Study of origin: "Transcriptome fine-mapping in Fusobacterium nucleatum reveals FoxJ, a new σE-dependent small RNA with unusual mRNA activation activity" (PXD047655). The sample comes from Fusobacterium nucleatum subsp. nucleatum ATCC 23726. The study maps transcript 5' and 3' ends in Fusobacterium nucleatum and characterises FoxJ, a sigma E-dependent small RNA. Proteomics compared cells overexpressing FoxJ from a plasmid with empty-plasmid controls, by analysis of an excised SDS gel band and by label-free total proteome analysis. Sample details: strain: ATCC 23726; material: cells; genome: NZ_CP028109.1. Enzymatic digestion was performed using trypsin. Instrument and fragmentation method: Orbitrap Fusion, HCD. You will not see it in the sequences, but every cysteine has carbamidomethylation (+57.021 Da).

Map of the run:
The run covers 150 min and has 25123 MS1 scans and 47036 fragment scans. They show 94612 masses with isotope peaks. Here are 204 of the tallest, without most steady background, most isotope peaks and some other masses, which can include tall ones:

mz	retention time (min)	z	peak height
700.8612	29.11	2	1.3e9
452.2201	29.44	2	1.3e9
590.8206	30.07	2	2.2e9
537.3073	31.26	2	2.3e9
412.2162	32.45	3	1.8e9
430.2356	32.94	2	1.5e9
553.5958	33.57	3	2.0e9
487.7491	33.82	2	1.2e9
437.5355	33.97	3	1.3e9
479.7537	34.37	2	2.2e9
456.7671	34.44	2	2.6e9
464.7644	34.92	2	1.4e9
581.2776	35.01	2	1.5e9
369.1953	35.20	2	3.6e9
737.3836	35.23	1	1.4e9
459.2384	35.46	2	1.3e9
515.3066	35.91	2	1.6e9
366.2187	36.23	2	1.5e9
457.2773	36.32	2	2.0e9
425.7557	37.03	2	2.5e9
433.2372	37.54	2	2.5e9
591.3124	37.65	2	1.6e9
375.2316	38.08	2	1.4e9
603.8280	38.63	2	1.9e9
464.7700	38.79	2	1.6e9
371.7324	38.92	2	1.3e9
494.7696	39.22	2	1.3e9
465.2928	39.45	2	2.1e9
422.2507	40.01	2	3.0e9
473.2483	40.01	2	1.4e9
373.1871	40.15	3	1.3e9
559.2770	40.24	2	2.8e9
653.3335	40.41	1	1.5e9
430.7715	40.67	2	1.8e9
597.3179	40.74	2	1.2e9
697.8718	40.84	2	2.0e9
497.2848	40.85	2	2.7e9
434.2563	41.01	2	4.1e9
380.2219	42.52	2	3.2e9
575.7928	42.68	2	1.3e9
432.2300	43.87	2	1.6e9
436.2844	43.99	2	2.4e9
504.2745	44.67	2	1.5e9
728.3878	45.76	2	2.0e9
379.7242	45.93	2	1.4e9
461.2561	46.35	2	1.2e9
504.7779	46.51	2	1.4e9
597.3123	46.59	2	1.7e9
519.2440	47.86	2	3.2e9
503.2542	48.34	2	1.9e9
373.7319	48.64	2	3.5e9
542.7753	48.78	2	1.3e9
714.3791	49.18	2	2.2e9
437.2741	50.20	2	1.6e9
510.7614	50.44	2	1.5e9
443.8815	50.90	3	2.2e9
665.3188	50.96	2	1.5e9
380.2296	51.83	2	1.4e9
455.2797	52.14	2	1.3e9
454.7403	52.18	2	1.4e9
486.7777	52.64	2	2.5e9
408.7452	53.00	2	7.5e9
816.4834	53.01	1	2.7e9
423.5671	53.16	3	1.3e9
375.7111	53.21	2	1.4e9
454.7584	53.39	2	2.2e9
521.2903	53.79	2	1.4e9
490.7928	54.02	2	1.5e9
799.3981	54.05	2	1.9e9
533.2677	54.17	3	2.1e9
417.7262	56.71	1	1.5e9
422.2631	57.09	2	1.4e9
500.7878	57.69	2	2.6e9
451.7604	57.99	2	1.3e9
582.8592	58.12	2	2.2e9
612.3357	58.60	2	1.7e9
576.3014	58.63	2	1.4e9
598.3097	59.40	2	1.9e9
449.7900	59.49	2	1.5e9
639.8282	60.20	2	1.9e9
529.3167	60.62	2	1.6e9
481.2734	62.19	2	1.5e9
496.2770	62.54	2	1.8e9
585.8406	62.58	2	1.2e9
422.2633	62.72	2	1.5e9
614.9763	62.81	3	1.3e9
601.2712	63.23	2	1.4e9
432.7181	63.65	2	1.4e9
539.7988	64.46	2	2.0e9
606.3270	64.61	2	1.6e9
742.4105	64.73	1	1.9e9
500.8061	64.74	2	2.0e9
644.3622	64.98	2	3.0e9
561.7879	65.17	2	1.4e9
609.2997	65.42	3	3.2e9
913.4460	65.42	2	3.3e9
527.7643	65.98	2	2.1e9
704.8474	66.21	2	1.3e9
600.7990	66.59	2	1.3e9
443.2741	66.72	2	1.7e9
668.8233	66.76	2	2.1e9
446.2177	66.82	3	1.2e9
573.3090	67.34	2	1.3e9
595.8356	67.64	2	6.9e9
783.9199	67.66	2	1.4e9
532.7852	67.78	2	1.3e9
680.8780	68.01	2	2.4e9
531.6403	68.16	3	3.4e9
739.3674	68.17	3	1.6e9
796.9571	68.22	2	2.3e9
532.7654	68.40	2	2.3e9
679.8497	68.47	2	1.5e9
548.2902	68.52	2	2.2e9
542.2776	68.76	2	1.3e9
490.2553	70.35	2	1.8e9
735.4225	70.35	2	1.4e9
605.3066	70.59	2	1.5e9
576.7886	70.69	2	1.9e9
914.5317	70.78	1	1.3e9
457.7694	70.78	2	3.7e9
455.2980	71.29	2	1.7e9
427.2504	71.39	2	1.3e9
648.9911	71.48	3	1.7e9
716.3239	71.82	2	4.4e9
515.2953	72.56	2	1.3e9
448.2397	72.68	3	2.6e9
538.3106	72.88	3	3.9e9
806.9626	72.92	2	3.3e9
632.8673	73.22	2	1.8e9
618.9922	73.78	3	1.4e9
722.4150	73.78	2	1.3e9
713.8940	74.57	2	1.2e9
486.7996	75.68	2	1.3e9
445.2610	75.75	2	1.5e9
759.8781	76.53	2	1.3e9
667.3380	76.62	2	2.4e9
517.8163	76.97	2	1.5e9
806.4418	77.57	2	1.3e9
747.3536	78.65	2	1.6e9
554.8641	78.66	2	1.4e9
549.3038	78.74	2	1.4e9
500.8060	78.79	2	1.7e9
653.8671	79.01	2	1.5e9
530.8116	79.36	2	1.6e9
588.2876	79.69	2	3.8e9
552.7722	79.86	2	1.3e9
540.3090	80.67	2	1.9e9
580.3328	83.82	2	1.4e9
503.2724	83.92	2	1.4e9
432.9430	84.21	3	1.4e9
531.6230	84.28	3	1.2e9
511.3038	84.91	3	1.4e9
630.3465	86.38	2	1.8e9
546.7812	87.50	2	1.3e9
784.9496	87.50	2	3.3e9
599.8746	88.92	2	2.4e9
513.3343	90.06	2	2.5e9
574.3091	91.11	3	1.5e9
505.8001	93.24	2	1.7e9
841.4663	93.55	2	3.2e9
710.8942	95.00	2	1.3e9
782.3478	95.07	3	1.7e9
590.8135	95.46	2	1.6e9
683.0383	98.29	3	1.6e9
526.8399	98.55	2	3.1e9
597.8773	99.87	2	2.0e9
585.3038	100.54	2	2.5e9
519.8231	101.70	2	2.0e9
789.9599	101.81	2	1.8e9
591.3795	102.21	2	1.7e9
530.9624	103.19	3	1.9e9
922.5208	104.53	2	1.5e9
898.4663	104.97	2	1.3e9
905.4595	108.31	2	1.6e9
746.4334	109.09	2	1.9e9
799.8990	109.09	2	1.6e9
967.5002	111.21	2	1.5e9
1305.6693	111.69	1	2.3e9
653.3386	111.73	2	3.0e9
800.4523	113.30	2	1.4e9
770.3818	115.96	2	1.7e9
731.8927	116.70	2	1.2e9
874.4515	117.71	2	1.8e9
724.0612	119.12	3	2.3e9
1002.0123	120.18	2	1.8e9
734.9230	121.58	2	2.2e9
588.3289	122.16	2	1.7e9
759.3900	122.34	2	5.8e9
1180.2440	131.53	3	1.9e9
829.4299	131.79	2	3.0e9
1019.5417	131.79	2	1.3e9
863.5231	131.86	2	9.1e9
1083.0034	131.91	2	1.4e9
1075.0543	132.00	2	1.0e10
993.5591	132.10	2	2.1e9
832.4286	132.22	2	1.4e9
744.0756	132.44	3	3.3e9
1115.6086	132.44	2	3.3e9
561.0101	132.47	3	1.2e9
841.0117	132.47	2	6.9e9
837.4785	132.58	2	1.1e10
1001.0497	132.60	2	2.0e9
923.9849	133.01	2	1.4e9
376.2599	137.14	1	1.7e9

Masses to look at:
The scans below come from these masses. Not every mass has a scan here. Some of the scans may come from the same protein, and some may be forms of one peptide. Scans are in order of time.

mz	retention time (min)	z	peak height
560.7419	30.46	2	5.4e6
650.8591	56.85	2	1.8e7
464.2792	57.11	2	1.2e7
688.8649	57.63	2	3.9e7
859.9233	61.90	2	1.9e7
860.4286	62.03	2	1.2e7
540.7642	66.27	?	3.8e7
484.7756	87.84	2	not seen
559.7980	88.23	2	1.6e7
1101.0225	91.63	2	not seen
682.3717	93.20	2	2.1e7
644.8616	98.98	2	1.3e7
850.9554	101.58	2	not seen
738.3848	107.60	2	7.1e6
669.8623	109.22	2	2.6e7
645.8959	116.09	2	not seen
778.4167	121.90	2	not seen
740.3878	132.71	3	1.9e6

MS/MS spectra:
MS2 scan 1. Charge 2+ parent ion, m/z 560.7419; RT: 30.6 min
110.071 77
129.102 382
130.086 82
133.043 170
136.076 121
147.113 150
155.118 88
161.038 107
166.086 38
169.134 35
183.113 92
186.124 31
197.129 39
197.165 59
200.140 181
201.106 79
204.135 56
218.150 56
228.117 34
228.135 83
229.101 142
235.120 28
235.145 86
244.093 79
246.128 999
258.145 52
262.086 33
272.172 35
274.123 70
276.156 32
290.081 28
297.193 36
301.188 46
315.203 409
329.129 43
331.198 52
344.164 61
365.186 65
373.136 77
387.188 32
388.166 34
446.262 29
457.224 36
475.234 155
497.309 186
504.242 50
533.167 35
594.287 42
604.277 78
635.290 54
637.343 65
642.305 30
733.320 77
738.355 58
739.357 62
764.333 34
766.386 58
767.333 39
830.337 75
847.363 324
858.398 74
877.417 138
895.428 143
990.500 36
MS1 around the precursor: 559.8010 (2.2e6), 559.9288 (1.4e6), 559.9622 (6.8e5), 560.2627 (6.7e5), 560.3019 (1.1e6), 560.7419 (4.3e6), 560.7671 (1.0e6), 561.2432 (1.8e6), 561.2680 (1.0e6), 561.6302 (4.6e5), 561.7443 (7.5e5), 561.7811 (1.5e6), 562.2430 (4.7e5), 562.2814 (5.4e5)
Marked peaks: {"147.113": "y1+", "218.150": "y2+", "315.203": "y3+", "475.234": "y4+", "604.277": "y5+", "733.320": "y6+", "847.363": "y7+", "274.123": "b2+", "388.166": "b3+", "129.102": "y1-H2O+", "130.086": "y1-NH3+", "200.140": "y2-H2O+", "297.193": "y3-H2O+", "457.224": "y4-H2O+", "830.337": "y7-NH3+", "133.043": "a1+", "246.128": "a2+", "228.135": "IN internal", "244.093": "NE internal", "262.086": "EC-CO internal", "290.081": "EC internal", "329.129": "CPA internal", "373.136": "NEE internal", "533.167": "NEEC internal"}
Candidate peptides:
1. CINEECPAK - 99%

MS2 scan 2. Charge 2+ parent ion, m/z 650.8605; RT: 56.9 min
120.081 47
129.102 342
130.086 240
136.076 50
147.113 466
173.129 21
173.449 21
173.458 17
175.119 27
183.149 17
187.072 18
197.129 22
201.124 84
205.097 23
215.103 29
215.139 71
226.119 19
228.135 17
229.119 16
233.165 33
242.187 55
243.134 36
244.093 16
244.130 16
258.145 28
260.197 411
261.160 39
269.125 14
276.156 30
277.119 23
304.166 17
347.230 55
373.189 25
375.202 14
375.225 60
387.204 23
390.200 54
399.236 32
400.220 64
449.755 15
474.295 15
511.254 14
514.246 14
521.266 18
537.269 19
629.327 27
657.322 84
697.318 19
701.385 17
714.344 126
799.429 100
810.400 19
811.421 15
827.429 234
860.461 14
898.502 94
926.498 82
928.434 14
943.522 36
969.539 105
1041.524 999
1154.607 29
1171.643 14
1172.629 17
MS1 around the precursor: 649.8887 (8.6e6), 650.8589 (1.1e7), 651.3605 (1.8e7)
Marked peaks: {"147.113": "y1+", "260.197": "y2+", "375.225": "y3+", "474.295": "y4+", "243.134": "b2+", "399.236": "b3+", "657.322": "b5+", "714.344": "b6+", "827.429": "b7+", "926.498": "b8+", "1041.524": "b9+", "521.266": "b9++", "1154.607": "b10+", "129.102": "y1-H2O+", "130.086": "y1-NH3+", "242.187": "y2-H2O+", "511.254": "b4-NH3+", "697.318": "b6-NH3+", "810.400": "b7-NH3+", "215.139": "a2+", "629.327": "a5+", "799.429": "a7+", "898.502": "a8+", "187.072": "EG internal", "201.124": "DI-CO internal", "215.103": "VD internal", "229.119": "DI internal"}
Candidate peptides:
1. LEREEGLVDIK - 99%

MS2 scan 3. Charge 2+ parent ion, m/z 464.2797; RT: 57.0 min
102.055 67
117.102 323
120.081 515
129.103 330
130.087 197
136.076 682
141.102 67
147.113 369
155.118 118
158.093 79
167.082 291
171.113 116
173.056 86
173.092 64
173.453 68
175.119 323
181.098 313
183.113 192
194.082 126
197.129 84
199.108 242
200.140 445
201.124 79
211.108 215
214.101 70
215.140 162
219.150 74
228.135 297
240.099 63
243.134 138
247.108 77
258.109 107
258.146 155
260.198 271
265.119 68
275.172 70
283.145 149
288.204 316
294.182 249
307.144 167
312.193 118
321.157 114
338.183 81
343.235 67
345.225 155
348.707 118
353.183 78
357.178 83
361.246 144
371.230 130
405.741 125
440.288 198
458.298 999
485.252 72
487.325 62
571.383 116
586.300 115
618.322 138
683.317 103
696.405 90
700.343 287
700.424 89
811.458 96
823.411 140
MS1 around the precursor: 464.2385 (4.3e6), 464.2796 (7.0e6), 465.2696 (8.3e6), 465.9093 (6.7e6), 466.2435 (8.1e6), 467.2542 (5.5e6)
Marked peaks: {"147.113": "y1+", "260.198": "y2+", "361.246": "y3+", "458.298": "y4+", "571.383": "y5+", "700.424": "y6+", "228.135": "b2+", "357.178": "b3+", "129.103": "y1-H2O+", "130.087": "y1-NH3+", "343.235": "y3-H2O+", "440.288": "y4-H2O+", "811.458": "y7-NH3+", "405.741": "y7-H2O++", "211.108": "b2-NH3+", "200.140": "a2+", "294.182": "IPT-H2O internal", "312.193": "IPT internal", "102.055": "imm E"}
Candidate peptides:
1. VQEIPTIK - 99%

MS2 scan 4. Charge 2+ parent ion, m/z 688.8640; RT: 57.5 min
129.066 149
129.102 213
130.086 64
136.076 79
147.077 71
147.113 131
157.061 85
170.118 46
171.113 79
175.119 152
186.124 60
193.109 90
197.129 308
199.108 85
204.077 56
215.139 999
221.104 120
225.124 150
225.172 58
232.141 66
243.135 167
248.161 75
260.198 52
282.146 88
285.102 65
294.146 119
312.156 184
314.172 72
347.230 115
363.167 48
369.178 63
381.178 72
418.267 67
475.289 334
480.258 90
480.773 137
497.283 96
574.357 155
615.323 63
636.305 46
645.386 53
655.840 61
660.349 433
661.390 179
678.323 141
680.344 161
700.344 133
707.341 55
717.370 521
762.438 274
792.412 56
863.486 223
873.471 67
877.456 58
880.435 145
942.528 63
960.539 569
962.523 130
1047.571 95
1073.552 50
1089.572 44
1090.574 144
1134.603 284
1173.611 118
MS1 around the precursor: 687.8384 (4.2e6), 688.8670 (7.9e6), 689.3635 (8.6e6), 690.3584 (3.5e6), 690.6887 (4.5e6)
Marked peaks: {"147.113": "y1+", "260.198": "y2+", "347.230": "y3+", "418.267": "y4+", "475.289": "y5+", "574.357": "y6+", "661.390": "y7+", "762.438": "y8+", "863.486": "y9+", "960.539": "y10+", "480.773": "y10++", "1047.571": "y11+", "1134.603": "y12+", "243.135": "b2+", "129.102": "y1-H2O+", "130.086": "y1-NH3+", "942.528": "y10-H2O+", "225.124": "b2-H2O+", "312.156": "b3-H2O+", "215.139": "a2+", "129.066": "GA internal", "171.113": "PT-CO internal", "199.108": "PT internal"}
Candidate peptides:
1. EISSPTTSVGASLK - 90%

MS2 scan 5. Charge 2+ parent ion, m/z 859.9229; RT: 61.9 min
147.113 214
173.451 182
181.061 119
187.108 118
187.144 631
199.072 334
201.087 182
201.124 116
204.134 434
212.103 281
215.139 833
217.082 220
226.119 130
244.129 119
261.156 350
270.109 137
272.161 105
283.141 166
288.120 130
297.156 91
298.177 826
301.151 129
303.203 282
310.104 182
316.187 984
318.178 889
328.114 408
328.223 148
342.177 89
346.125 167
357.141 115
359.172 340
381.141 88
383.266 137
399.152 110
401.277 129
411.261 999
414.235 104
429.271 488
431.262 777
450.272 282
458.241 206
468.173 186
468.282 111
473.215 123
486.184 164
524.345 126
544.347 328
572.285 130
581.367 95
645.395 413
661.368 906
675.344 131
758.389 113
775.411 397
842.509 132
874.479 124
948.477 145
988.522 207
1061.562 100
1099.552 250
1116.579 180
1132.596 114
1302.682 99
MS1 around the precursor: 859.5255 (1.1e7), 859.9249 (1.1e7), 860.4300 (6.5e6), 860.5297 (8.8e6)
Marked peaks: {"147.113": "y1+", "204.134": "y2+", "303.203": "y3+", "450.272": "y4+", "661.368": "y6+", "775.411": "y7+", "874.479": "y8+", "988.522": "y9+", "1116.579": "y10+", "1302.682": "y12+", "217.082": "b2+", "346.125": "b3+", "187.108": "y2-NH3+", "758.389": "y7-NH3+", "1099.552": "y10-NH3+", "199.072": "b2-H2O+", "328.114": "b3-H2O+", "399.152": "b4-H2O+", "486.184": "b5-H2O+", "270.109": "SEA-H2O internal", "288.120": "SEA internal", "342.177": "VQN internal", "359.172": "PNF internal", "458.241": "PNFV internal", "473.215": "NPNF internal"}
Candidate peptides:
1. ESEASVQNVNPNFVGK - 99%

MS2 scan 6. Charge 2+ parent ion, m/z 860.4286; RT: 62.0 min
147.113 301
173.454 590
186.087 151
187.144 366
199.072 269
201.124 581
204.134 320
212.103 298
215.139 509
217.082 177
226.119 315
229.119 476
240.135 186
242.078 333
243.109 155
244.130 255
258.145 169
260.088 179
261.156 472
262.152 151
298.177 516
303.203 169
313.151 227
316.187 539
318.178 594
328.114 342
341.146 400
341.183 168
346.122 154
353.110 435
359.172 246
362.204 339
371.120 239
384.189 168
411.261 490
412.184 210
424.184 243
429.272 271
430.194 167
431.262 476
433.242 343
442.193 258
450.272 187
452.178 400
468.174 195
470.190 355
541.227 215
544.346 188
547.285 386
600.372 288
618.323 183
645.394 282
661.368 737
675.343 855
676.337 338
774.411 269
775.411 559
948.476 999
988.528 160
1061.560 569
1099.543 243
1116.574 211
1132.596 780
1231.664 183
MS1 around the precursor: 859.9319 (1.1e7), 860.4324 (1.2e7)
Marked peaks: {"147.113": "y1+", "204.134": "y2+", "303.203": "y3+", "450.272": "y4+", "661.368": "y6+", "775.411": "y7+", "988.528": "y9+", "1116.574": "y10+", "217.082": "b2+", "346.122": "b3+", "433.242": "y4-NH3+", "547.285": "y5-NH3+", "199.072": "b2-H2O+", "328.114": "b3-H2O+", "240.135": "ASV-H2O internal", "258.145": "ASV internal", "359.172": "PNF internal"}
Candidate peptides:
1. ESEASVQNVNPNFVGK picked at isotope +1 - 99%

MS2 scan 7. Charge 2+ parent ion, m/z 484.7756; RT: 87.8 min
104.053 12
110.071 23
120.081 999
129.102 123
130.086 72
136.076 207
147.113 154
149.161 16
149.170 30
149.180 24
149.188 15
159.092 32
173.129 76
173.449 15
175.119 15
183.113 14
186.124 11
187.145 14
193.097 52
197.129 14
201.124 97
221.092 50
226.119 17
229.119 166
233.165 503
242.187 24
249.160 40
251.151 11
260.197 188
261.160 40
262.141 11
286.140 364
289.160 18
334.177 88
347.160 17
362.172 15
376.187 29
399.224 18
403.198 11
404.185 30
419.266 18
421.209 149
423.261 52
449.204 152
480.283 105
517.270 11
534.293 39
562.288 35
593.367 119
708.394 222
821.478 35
Marked peaks: {"147.113": "y1+", "260.197": "y2+", "423.261": "y3+", "480.283": "y4+", "593.367": "y5+", "708.394": "y6+", "821.478": "y7+", "261.160": "b2+", "376.187": "b3+", "129.102": "y1-H2O+", "130.086": "y1-NH3+", "242.187": "y2-H2O+", "233.165": "a2+", "193.097": "GY-CO internal", "201.124": "ID-CO internal", "221.092": "GY internal", "229.119": "ID internal", "286.140": "DLG internal", "334.177": "LGY internal", "399.224": "IDLG internal", "449.204": "DLGY internal", "120.081": "imm F", "136.076": "imm Y"}
Candidate peptides:
1. FIDLGYIK - 99%

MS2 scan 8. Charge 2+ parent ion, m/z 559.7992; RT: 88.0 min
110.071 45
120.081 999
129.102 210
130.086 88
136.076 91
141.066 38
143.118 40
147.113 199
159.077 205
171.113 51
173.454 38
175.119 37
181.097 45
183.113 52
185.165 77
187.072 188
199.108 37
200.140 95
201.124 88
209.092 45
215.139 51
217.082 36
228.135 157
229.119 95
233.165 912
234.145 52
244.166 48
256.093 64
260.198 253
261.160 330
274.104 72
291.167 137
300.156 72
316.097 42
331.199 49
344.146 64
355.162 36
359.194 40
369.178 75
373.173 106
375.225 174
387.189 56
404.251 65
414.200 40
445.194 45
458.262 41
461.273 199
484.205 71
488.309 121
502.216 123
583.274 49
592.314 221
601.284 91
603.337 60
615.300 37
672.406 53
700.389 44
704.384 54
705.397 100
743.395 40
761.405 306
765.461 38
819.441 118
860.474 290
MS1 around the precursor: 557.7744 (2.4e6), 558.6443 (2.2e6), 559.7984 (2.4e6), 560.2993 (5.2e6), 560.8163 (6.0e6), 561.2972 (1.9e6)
Marked peaks: {"147.113": "y1+", "234.145": "y2+", "291.167": "y3+", "404.251": "y4+", "461.273": "y5+", "592.314": "y6+", "705.397": "y7+", "819.441": "y8+", "187.072": "b2+", "300.156": "b3+", "414.200": "b4+", "129.102": "y1-H2O+", "130.086": "y1-NH3+", "159.077": "a2+", "228.135": "GLG internal"}
Candidate peptides:
1. DALNIMGLGSK - 99%

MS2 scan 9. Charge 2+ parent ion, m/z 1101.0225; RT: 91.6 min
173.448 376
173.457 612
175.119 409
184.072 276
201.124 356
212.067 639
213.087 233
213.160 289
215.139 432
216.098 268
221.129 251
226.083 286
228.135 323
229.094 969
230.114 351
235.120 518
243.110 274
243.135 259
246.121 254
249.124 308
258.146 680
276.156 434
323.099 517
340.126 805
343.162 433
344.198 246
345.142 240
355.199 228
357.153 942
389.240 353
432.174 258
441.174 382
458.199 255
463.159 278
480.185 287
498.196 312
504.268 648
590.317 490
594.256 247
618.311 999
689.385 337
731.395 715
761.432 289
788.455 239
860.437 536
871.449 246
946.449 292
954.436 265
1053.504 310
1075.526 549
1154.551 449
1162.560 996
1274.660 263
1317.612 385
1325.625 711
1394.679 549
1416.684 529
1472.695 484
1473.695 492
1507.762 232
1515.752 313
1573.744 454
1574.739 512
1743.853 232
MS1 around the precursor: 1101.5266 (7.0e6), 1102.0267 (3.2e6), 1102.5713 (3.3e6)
Marked peaks: {"276.156": "y2+", "389.240": "y3+", "504.268": "y4+", "618.311": "y5+", "731.395": "y6+", "860.437": "y7+", "1075.526": "y9+", "1162.560": "y10+", "1325.625": "y11+", "1472.695": "y12+", "1573.744": "y13+", "1743.853": "y15+", "229.094": "b2+", "357.153": "b3+", "458.199": "b4+", "258.146": "y2-H2O+", "212.067": "b2-NH3+", "340.126": "b3-NH3+", "441.174": "b4-NH3+", "498.196": "b5-NH3+", "215.139": "LT internal", "216.098": "SQ internal", "221.129": "TF-CO internal", "228.135": "LN internal", "230.114": "QT internal", "243.110": "NQ internal", "243.135": "EL internal", "249.124": "TF internal", "343.162": "LND internal", "345.142": "SQE internal", "432.174": "SSQE internal", "1473.695": "y12+ iso1", "1574.739": "y13+ iso1"}
Candidate peptides:
1. NNQTGLTFYSSQELNDLEK - 99%

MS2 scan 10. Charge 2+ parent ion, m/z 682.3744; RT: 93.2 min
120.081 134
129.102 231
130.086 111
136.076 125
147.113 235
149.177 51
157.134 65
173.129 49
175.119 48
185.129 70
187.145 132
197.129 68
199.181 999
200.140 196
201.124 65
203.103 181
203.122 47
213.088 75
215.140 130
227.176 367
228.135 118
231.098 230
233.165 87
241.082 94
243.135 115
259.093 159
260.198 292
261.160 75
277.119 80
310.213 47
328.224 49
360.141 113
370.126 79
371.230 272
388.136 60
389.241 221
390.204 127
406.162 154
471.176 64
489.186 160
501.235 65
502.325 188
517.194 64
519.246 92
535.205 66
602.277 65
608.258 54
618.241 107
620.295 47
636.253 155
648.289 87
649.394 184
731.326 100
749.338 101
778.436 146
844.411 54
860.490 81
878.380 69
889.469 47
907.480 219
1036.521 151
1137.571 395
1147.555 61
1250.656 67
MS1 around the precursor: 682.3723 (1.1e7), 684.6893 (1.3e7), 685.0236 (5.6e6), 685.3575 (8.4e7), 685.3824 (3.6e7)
Marked peaks: {"147.113": "y1+", "260.198": "y2+", "389.241": "y3+", "502.325": "y4+", "649.394": "y5+", "778.436": "y6+", "907.480": "y7+", "1036.521": "y8+", "1137.571": "y9+", "1250.656": "y10+", "227.176": "b2+", "328.224": "b3+", "129.102": "y1-H2O+", "130.086": "y1-NH3+", "371.230": "y3-H2O+", "889.469": "y7-H2O+", "310.213": "b3-H2O+", "844.411": "b7-H2O+", "199.181": "a2+", "187.145": "LT-CO internal", "197.129": "LT-H2O internal", "203.103": "TE-CO internal", "213.088": "TE-H2O internal", "215.140": "LT internal", "231.098": "TE internal", "233.165": "FI-CO internal", "241.082": "EE-H2O internal", "243.135": "IE internal", "259.093": "EE internal", "261.160": "FI internal", "277.119": "EF internal", "360.141": "TEE internal", "370.126": "EEE-H2O internal", "388.136": "EEE internal", "390.204": "EFI internal", "406.162": "EEF internal", "489.186": "TEEE internal", "519.246": "EEFI internal", "535.205": "EEEF internal", "120.081": "imm F"}
Candidate peptides:
1. ILTEEEFIELK - 99%

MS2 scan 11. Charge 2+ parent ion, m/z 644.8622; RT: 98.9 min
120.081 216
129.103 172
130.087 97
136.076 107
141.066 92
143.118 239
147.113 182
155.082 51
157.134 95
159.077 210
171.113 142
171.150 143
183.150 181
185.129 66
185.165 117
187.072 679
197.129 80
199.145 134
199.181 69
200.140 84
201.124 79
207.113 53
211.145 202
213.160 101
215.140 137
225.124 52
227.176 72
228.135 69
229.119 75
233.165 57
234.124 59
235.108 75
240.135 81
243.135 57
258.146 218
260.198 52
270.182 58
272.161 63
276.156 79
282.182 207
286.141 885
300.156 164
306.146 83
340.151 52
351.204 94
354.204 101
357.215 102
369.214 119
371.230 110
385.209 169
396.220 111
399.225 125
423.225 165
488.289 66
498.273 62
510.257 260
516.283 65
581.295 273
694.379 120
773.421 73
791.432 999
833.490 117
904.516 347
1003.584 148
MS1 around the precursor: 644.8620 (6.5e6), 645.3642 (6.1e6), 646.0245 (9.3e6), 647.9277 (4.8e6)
Marked peaks: {"147.113": "y1+", "276.156": "y2+", "423.225": "y3+", "510.257": "y4+", "581.295": "y5+", "694.379": "y6+", "791.432": "y7+", "396.220": "y7++", "904.516": "y8+", "1003.584": "y9+", "187.072": "b2+", "286.141": "b3+", "385.209": "b4+", "129.103": "y1-H2O+", "130.087": "y1-NH3+", "773.421": "y7-H2O+", "159.077": "a2+", "258.146": "a3+", "357.215": "a4+", "157.134": "LA-CO internal", "171.150": "VV-CO internal", "183.150": "LP-CO internal", "185.129": "LA internal", "185.165": "VL-CO internal", "199.145": "VV internal", "201.124": "EV-CO internal", "207.113": "SF-CO internal", "211.145": "LP internal", "213.160": "VL internal", "229.119": "EV internal", "235.108": "SF internal", "272.161": "LAS internal", "282.182": "PLA internal", "306.146": "ASF internal", "369.214": "PLAS internal", "516.283": "PLASF internal", "120.081": "imm F"}
Candidate peptides:
1. GEVVLPLASFEK - 99%

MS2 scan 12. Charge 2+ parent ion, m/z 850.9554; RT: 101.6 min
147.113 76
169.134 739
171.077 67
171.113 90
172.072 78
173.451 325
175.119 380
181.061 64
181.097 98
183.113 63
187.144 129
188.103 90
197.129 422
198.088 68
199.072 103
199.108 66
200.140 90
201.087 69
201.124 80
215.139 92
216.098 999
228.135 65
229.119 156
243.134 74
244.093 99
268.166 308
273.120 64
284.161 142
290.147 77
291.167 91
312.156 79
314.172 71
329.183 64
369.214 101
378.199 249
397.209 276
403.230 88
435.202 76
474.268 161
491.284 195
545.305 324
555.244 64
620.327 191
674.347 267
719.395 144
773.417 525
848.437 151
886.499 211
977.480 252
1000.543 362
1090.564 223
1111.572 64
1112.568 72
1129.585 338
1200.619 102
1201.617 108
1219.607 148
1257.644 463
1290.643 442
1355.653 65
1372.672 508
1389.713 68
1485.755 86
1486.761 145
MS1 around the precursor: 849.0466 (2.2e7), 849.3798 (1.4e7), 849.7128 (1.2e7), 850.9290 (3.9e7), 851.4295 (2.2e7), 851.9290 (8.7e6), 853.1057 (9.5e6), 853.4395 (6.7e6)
Marked peaks: {"147.113": "y1+", "291.167": "y3+", "378.199": "y4+", "491.284": "y5+", "620.327": "y6+", "719.395": "y7+", "848.437": "y8+", "977.480": "y9+", "1090.564": "y10+", "1219.607": "y11+", "1290.643": "y12+", "1389.713": "y13+", "1486.761": "y14+", "215.139": "b2+", "197.129": "b2-H2O+", "187.144": "a2+", "268.166": "PVA internal", "314.172": "AEL internal", "369.214": "TPVA internal", "397.209": "PVAE internal"}
Candidate peptides:
1. LTPVAELEEVELSGSK - 99%

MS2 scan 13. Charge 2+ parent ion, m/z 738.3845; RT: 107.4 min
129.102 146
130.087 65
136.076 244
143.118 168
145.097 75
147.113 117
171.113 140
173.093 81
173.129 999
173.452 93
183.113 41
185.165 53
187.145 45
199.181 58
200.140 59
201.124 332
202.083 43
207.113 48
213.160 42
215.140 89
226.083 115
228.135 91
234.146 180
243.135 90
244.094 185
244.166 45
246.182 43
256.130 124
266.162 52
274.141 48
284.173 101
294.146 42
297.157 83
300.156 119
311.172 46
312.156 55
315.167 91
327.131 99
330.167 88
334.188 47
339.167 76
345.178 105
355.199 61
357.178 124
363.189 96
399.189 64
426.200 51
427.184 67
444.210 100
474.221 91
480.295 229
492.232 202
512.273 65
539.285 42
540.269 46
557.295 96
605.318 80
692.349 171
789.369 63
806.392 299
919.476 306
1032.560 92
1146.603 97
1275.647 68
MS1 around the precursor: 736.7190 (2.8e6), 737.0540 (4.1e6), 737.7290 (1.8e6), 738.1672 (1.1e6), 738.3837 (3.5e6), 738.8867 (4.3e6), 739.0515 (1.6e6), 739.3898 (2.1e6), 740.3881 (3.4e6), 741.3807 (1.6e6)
Marked peaks: {"147.113": "y1+", "234.146": "y2+", "363.189": "y3+", "492.232": "y4+", "605.318": "y5+", "692.349": "y6+", "806.392": "y7+", "919.476": "y8+", "1032.560": "y9+", "1146.603": "y10+", "1275.647": "y11+", "201.124": "b2+", "330.167": "b3+", "444.210": "b4+", "557.295": "b5+", "129.102": "y1-H2O+", "130.087": "y1-NH3+", "345.178": "y3-H2O+", "474.221": "y4-H2O+", "789.369": "y7-NH3+", "183.113": "b2-H2O+", "312.156": "b3-H2O+", "426.200": "b4-H2O+", "427.184": "b4-NH3+", "539.285": "b5-H2O+", "540.269": "b5-NH3+", "173.129": "a2+", "200.140": "NL-CO internal", "202.083": "NS internal", "215.140": "IE-CO internal", "226.083": "EN-H2O internal", "228.135": "NL internal", "243.135": "IE internal", "244.094": "EN internal", "297.157": "LNS-H2O internal", "315.167": "LNS internal", "339.167": "IEN-H2O internal", "357.178": "IEN internal"}
Candidate peptides:
1. SIENLLNSIEESK - 99%

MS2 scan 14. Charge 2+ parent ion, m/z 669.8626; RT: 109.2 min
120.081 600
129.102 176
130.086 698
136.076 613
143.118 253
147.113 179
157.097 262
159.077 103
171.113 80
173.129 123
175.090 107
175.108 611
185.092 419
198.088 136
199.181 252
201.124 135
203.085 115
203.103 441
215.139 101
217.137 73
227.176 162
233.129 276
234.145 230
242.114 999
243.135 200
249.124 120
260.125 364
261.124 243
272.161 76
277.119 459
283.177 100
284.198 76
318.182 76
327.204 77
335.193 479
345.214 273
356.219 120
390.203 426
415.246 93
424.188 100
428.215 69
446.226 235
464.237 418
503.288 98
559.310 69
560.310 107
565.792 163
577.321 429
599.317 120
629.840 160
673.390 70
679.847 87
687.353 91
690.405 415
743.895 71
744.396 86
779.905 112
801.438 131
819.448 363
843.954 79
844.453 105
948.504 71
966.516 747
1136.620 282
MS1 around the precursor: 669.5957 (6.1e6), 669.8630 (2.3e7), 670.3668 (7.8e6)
Marked peaks: {"147.113": "y1+", "234.145": "y2+", "335.193": "y3+", "464.237": "y4+", "577.321": "y5+", "690.405": "y6+", "819.448": "y7+", "966.516": "y8+", "1136.620": "y10+", "203.103": "b2+", "260.125": "b3+", "129.102": "y1-H2O+", "130.086": "y1-NH3+", "446.226": "y4-H2O+", "559.310": "y5-H2O+", "801.438": "y7-H2O+", "948.504": "y8-H2O+", "185.092": "b2-H2O+", "242.114": "b3-H2O+", "744.396": "b7-H2O+", "175.108": "a2+", "143.118": "GI-CO internal", "159.077": "TG internal", "171.113": "GI internal", "199.181": "LL-CO internal", "215.139": "EL-CO internal", "227.176": "LL internal", "243.135": "EL internal", "249.124": "FE-CO internal", "272.161": "TGI internal", "277.119": "FE internal", "318.182": "GIF internal", "356.219": "ELL internal", "390.203": "IFE internal", "503.288": "IFEL internal", "120.081": "imm F"}
Candidate peptides:
1. TTGIFELLETSK - 99%

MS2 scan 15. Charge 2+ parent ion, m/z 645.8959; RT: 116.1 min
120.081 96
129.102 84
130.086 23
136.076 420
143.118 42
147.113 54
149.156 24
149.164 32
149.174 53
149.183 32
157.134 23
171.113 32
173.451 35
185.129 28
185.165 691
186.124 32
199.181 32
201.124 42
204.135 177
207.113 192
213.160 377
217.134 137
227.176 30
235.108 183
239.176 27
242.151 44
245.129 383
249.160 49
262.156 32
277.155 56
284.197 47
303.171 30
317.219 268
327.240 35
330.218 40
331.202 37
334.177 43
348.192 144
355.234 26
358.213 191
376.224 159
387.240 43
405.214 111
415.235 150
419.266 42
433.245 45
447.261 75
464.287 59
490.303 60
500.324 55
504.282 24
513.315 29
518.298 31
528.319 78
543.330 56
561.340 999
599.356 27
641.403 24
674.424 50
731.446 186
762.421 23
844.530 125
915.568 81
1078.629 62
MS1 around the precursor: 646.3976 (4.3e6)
Marked peaks: {"147.113": "y1+", "204.135": "y2+", "317.219": "y3+", "464.287": "y4+", "561.340": "y5+", "674.424": "y6+", "731.446": "y7+", "844.530": "y8+", "915.568": "y9+", "1078.629": "y10+", "213.160": "b2+", "376.224": "b3+", "447.261": "b4+", "129.102": "y1-H2O+", "130.086": "y1-NH3+", "186.124": "y2-H2O+", "358.213": "b3-H2O+", "599.356": "b6-H2O+", "185.165": "a2+", "419.266": "a4+", "143.118": "LG-CO internal", "157.134": "AL-CO internal", "171.113": "LG internal", "185.129": "AL internal", "207.113": "YA-CO internal", "217.134": "PF-CO internal", "235.108": "YA internal", "242.151": "ALG internal", "245.129": "PF internal", "249.160": "IY-CO internal", "277.155": "IY internal", "284.197": "LGI internal", "348.192": "IYA internal", "355.234": "ALGI internal", "405.214": "YALG internal", "415.235": "GIPF internal", "120.081": "imm F", "136.076": "imm Y"}
Candidate peptides:
1. VIYALGIPFIGK - 99%

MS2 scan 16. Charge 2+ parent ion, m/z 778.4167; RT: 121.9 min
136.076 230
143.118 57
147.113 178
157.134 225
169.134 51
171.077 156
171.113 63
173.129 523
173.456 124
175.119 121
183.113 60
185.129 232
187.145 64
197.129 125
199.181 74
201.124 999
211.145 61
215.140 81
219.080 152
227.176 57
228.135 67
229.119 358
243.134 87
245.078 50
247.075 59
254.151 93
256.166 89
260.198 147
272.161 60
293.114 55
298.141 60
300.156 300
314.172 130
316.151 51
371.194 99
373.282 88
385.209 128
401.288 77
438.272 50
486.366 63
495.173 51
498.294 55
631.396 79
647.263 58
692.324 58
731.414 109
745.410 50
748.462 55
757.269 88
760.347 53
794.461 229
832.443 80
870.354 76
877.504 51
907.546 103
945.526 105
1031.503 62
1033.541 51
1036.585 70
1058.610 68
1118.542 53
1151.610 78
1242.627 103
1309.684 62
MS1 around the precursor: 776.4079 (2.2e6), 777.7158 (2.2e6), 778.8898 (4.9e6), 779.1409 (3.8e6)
Marked peaks: {"147.113": "y1+", "260.198": "y2+", "373.282": "y3+", "486.366": "y4+", "748.462": "y6+", "877.504": "y7+", "1242.627": "y10+", "201.124": "b2+", "183.113": "b2-H2O+", "173.129": "a2+", "298.141": "ISD-H2O internal", "316.151": "ISD internal", "495.173": "SDYE internal", "136.076": "imm Y"}
Candidate peptides:
1. SLISDYEFDILLK - 99%
Likely interfering peptide: ALEALILSGALDEIK, 2+, precursor 778.45. Ions: b2+ 185.129, b3+ 314.172, b4+ 385.209, b5+ 498.294, y7+ 745.410, y8+ 832.443, y9+ 945.526, y10+ 1058.610

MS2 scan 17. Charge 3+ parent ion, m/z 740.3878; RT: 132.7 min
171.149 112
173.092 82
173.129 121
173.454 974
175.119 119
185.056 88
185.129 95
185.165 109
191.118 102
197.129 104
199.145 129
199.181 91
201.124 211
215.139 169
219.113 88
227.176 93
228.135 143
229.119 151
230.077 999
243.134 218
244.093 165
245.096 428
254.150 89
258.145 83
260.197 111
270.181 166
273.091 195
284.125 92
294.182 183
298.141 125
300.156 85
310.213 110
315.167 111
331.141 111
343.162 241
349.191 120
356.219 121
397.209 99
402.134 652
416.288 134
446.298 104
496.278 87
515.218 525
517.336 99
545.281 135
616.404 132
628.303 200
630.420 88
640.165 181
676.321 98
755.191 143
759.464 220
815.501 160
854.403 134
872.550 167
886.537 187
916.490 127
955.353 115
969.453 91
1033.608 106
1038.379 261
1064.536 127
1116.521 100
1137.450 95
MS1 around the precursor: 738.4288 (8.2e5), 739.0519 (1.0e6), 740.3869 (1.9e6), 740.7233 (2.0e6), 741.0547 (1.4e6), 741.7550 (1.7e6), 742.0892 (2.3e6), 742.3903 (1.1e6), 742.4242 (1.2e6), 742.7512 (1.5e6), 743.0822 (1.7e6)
Marked peaks: {"446.298": "y4+", "517.336": "y5+", "630.420": "y6+", "759.464": "y7+", "872.550": "y8+", "230.077": "b3+", "215.139": "y4-NH3++"}
Candidate peptides:
1. GDGFIGEDVTENILEIASIVK - 90%

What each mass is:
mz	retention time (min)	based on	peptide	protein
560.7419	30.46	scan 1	CINEECPAK	ligA
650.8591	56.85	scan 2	LEREEGLVDIK	ligA
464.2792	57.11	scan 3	VQEIPTIK	a variant or close relative of ligA
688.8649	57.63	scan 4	EISSPTTSVGASLK	ligA
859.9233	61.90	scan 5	ESEASVQNVNPNFVGK	ligA
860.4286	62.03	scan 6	ESEASVQNVNPNFVGK picked at isotope +1	ligA
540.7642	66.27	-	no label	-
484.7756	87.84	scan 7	FIDLGYIK	ligA
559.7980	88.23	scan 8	DALNIMGLGSK	ligA
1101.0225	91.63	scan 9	NNQTGLTFYSSQELNDLEK	ligA
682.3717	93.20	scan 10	ILTEEEFIELK	ligA
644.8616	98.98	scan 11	GEVVLPLASFEK	ligA
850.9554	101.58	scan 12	LTPVAELEEVELSGSK	ligA (or a close relative)
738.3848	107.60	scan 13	SIENLLNSIEESK	ligA
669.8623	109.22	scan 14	TTGIFELLETSK	ligA
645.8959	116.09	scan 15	VIYALGIPFIGK	a variant or close relative of ligA
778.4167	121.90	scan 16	SLISDYEFDILLK	ligA
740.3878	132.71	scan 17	GDGFIGEDVTENILEIASIVK	ligA

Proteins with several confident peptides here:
- Scans 1, 2, 3, 4, 5, 6, 7, 8, 9, 10, 11, 12, 13, 14, 15, 16 and 17: 16 peptides of DNA ligase (ligA, Q8RI94) or of its close relatives.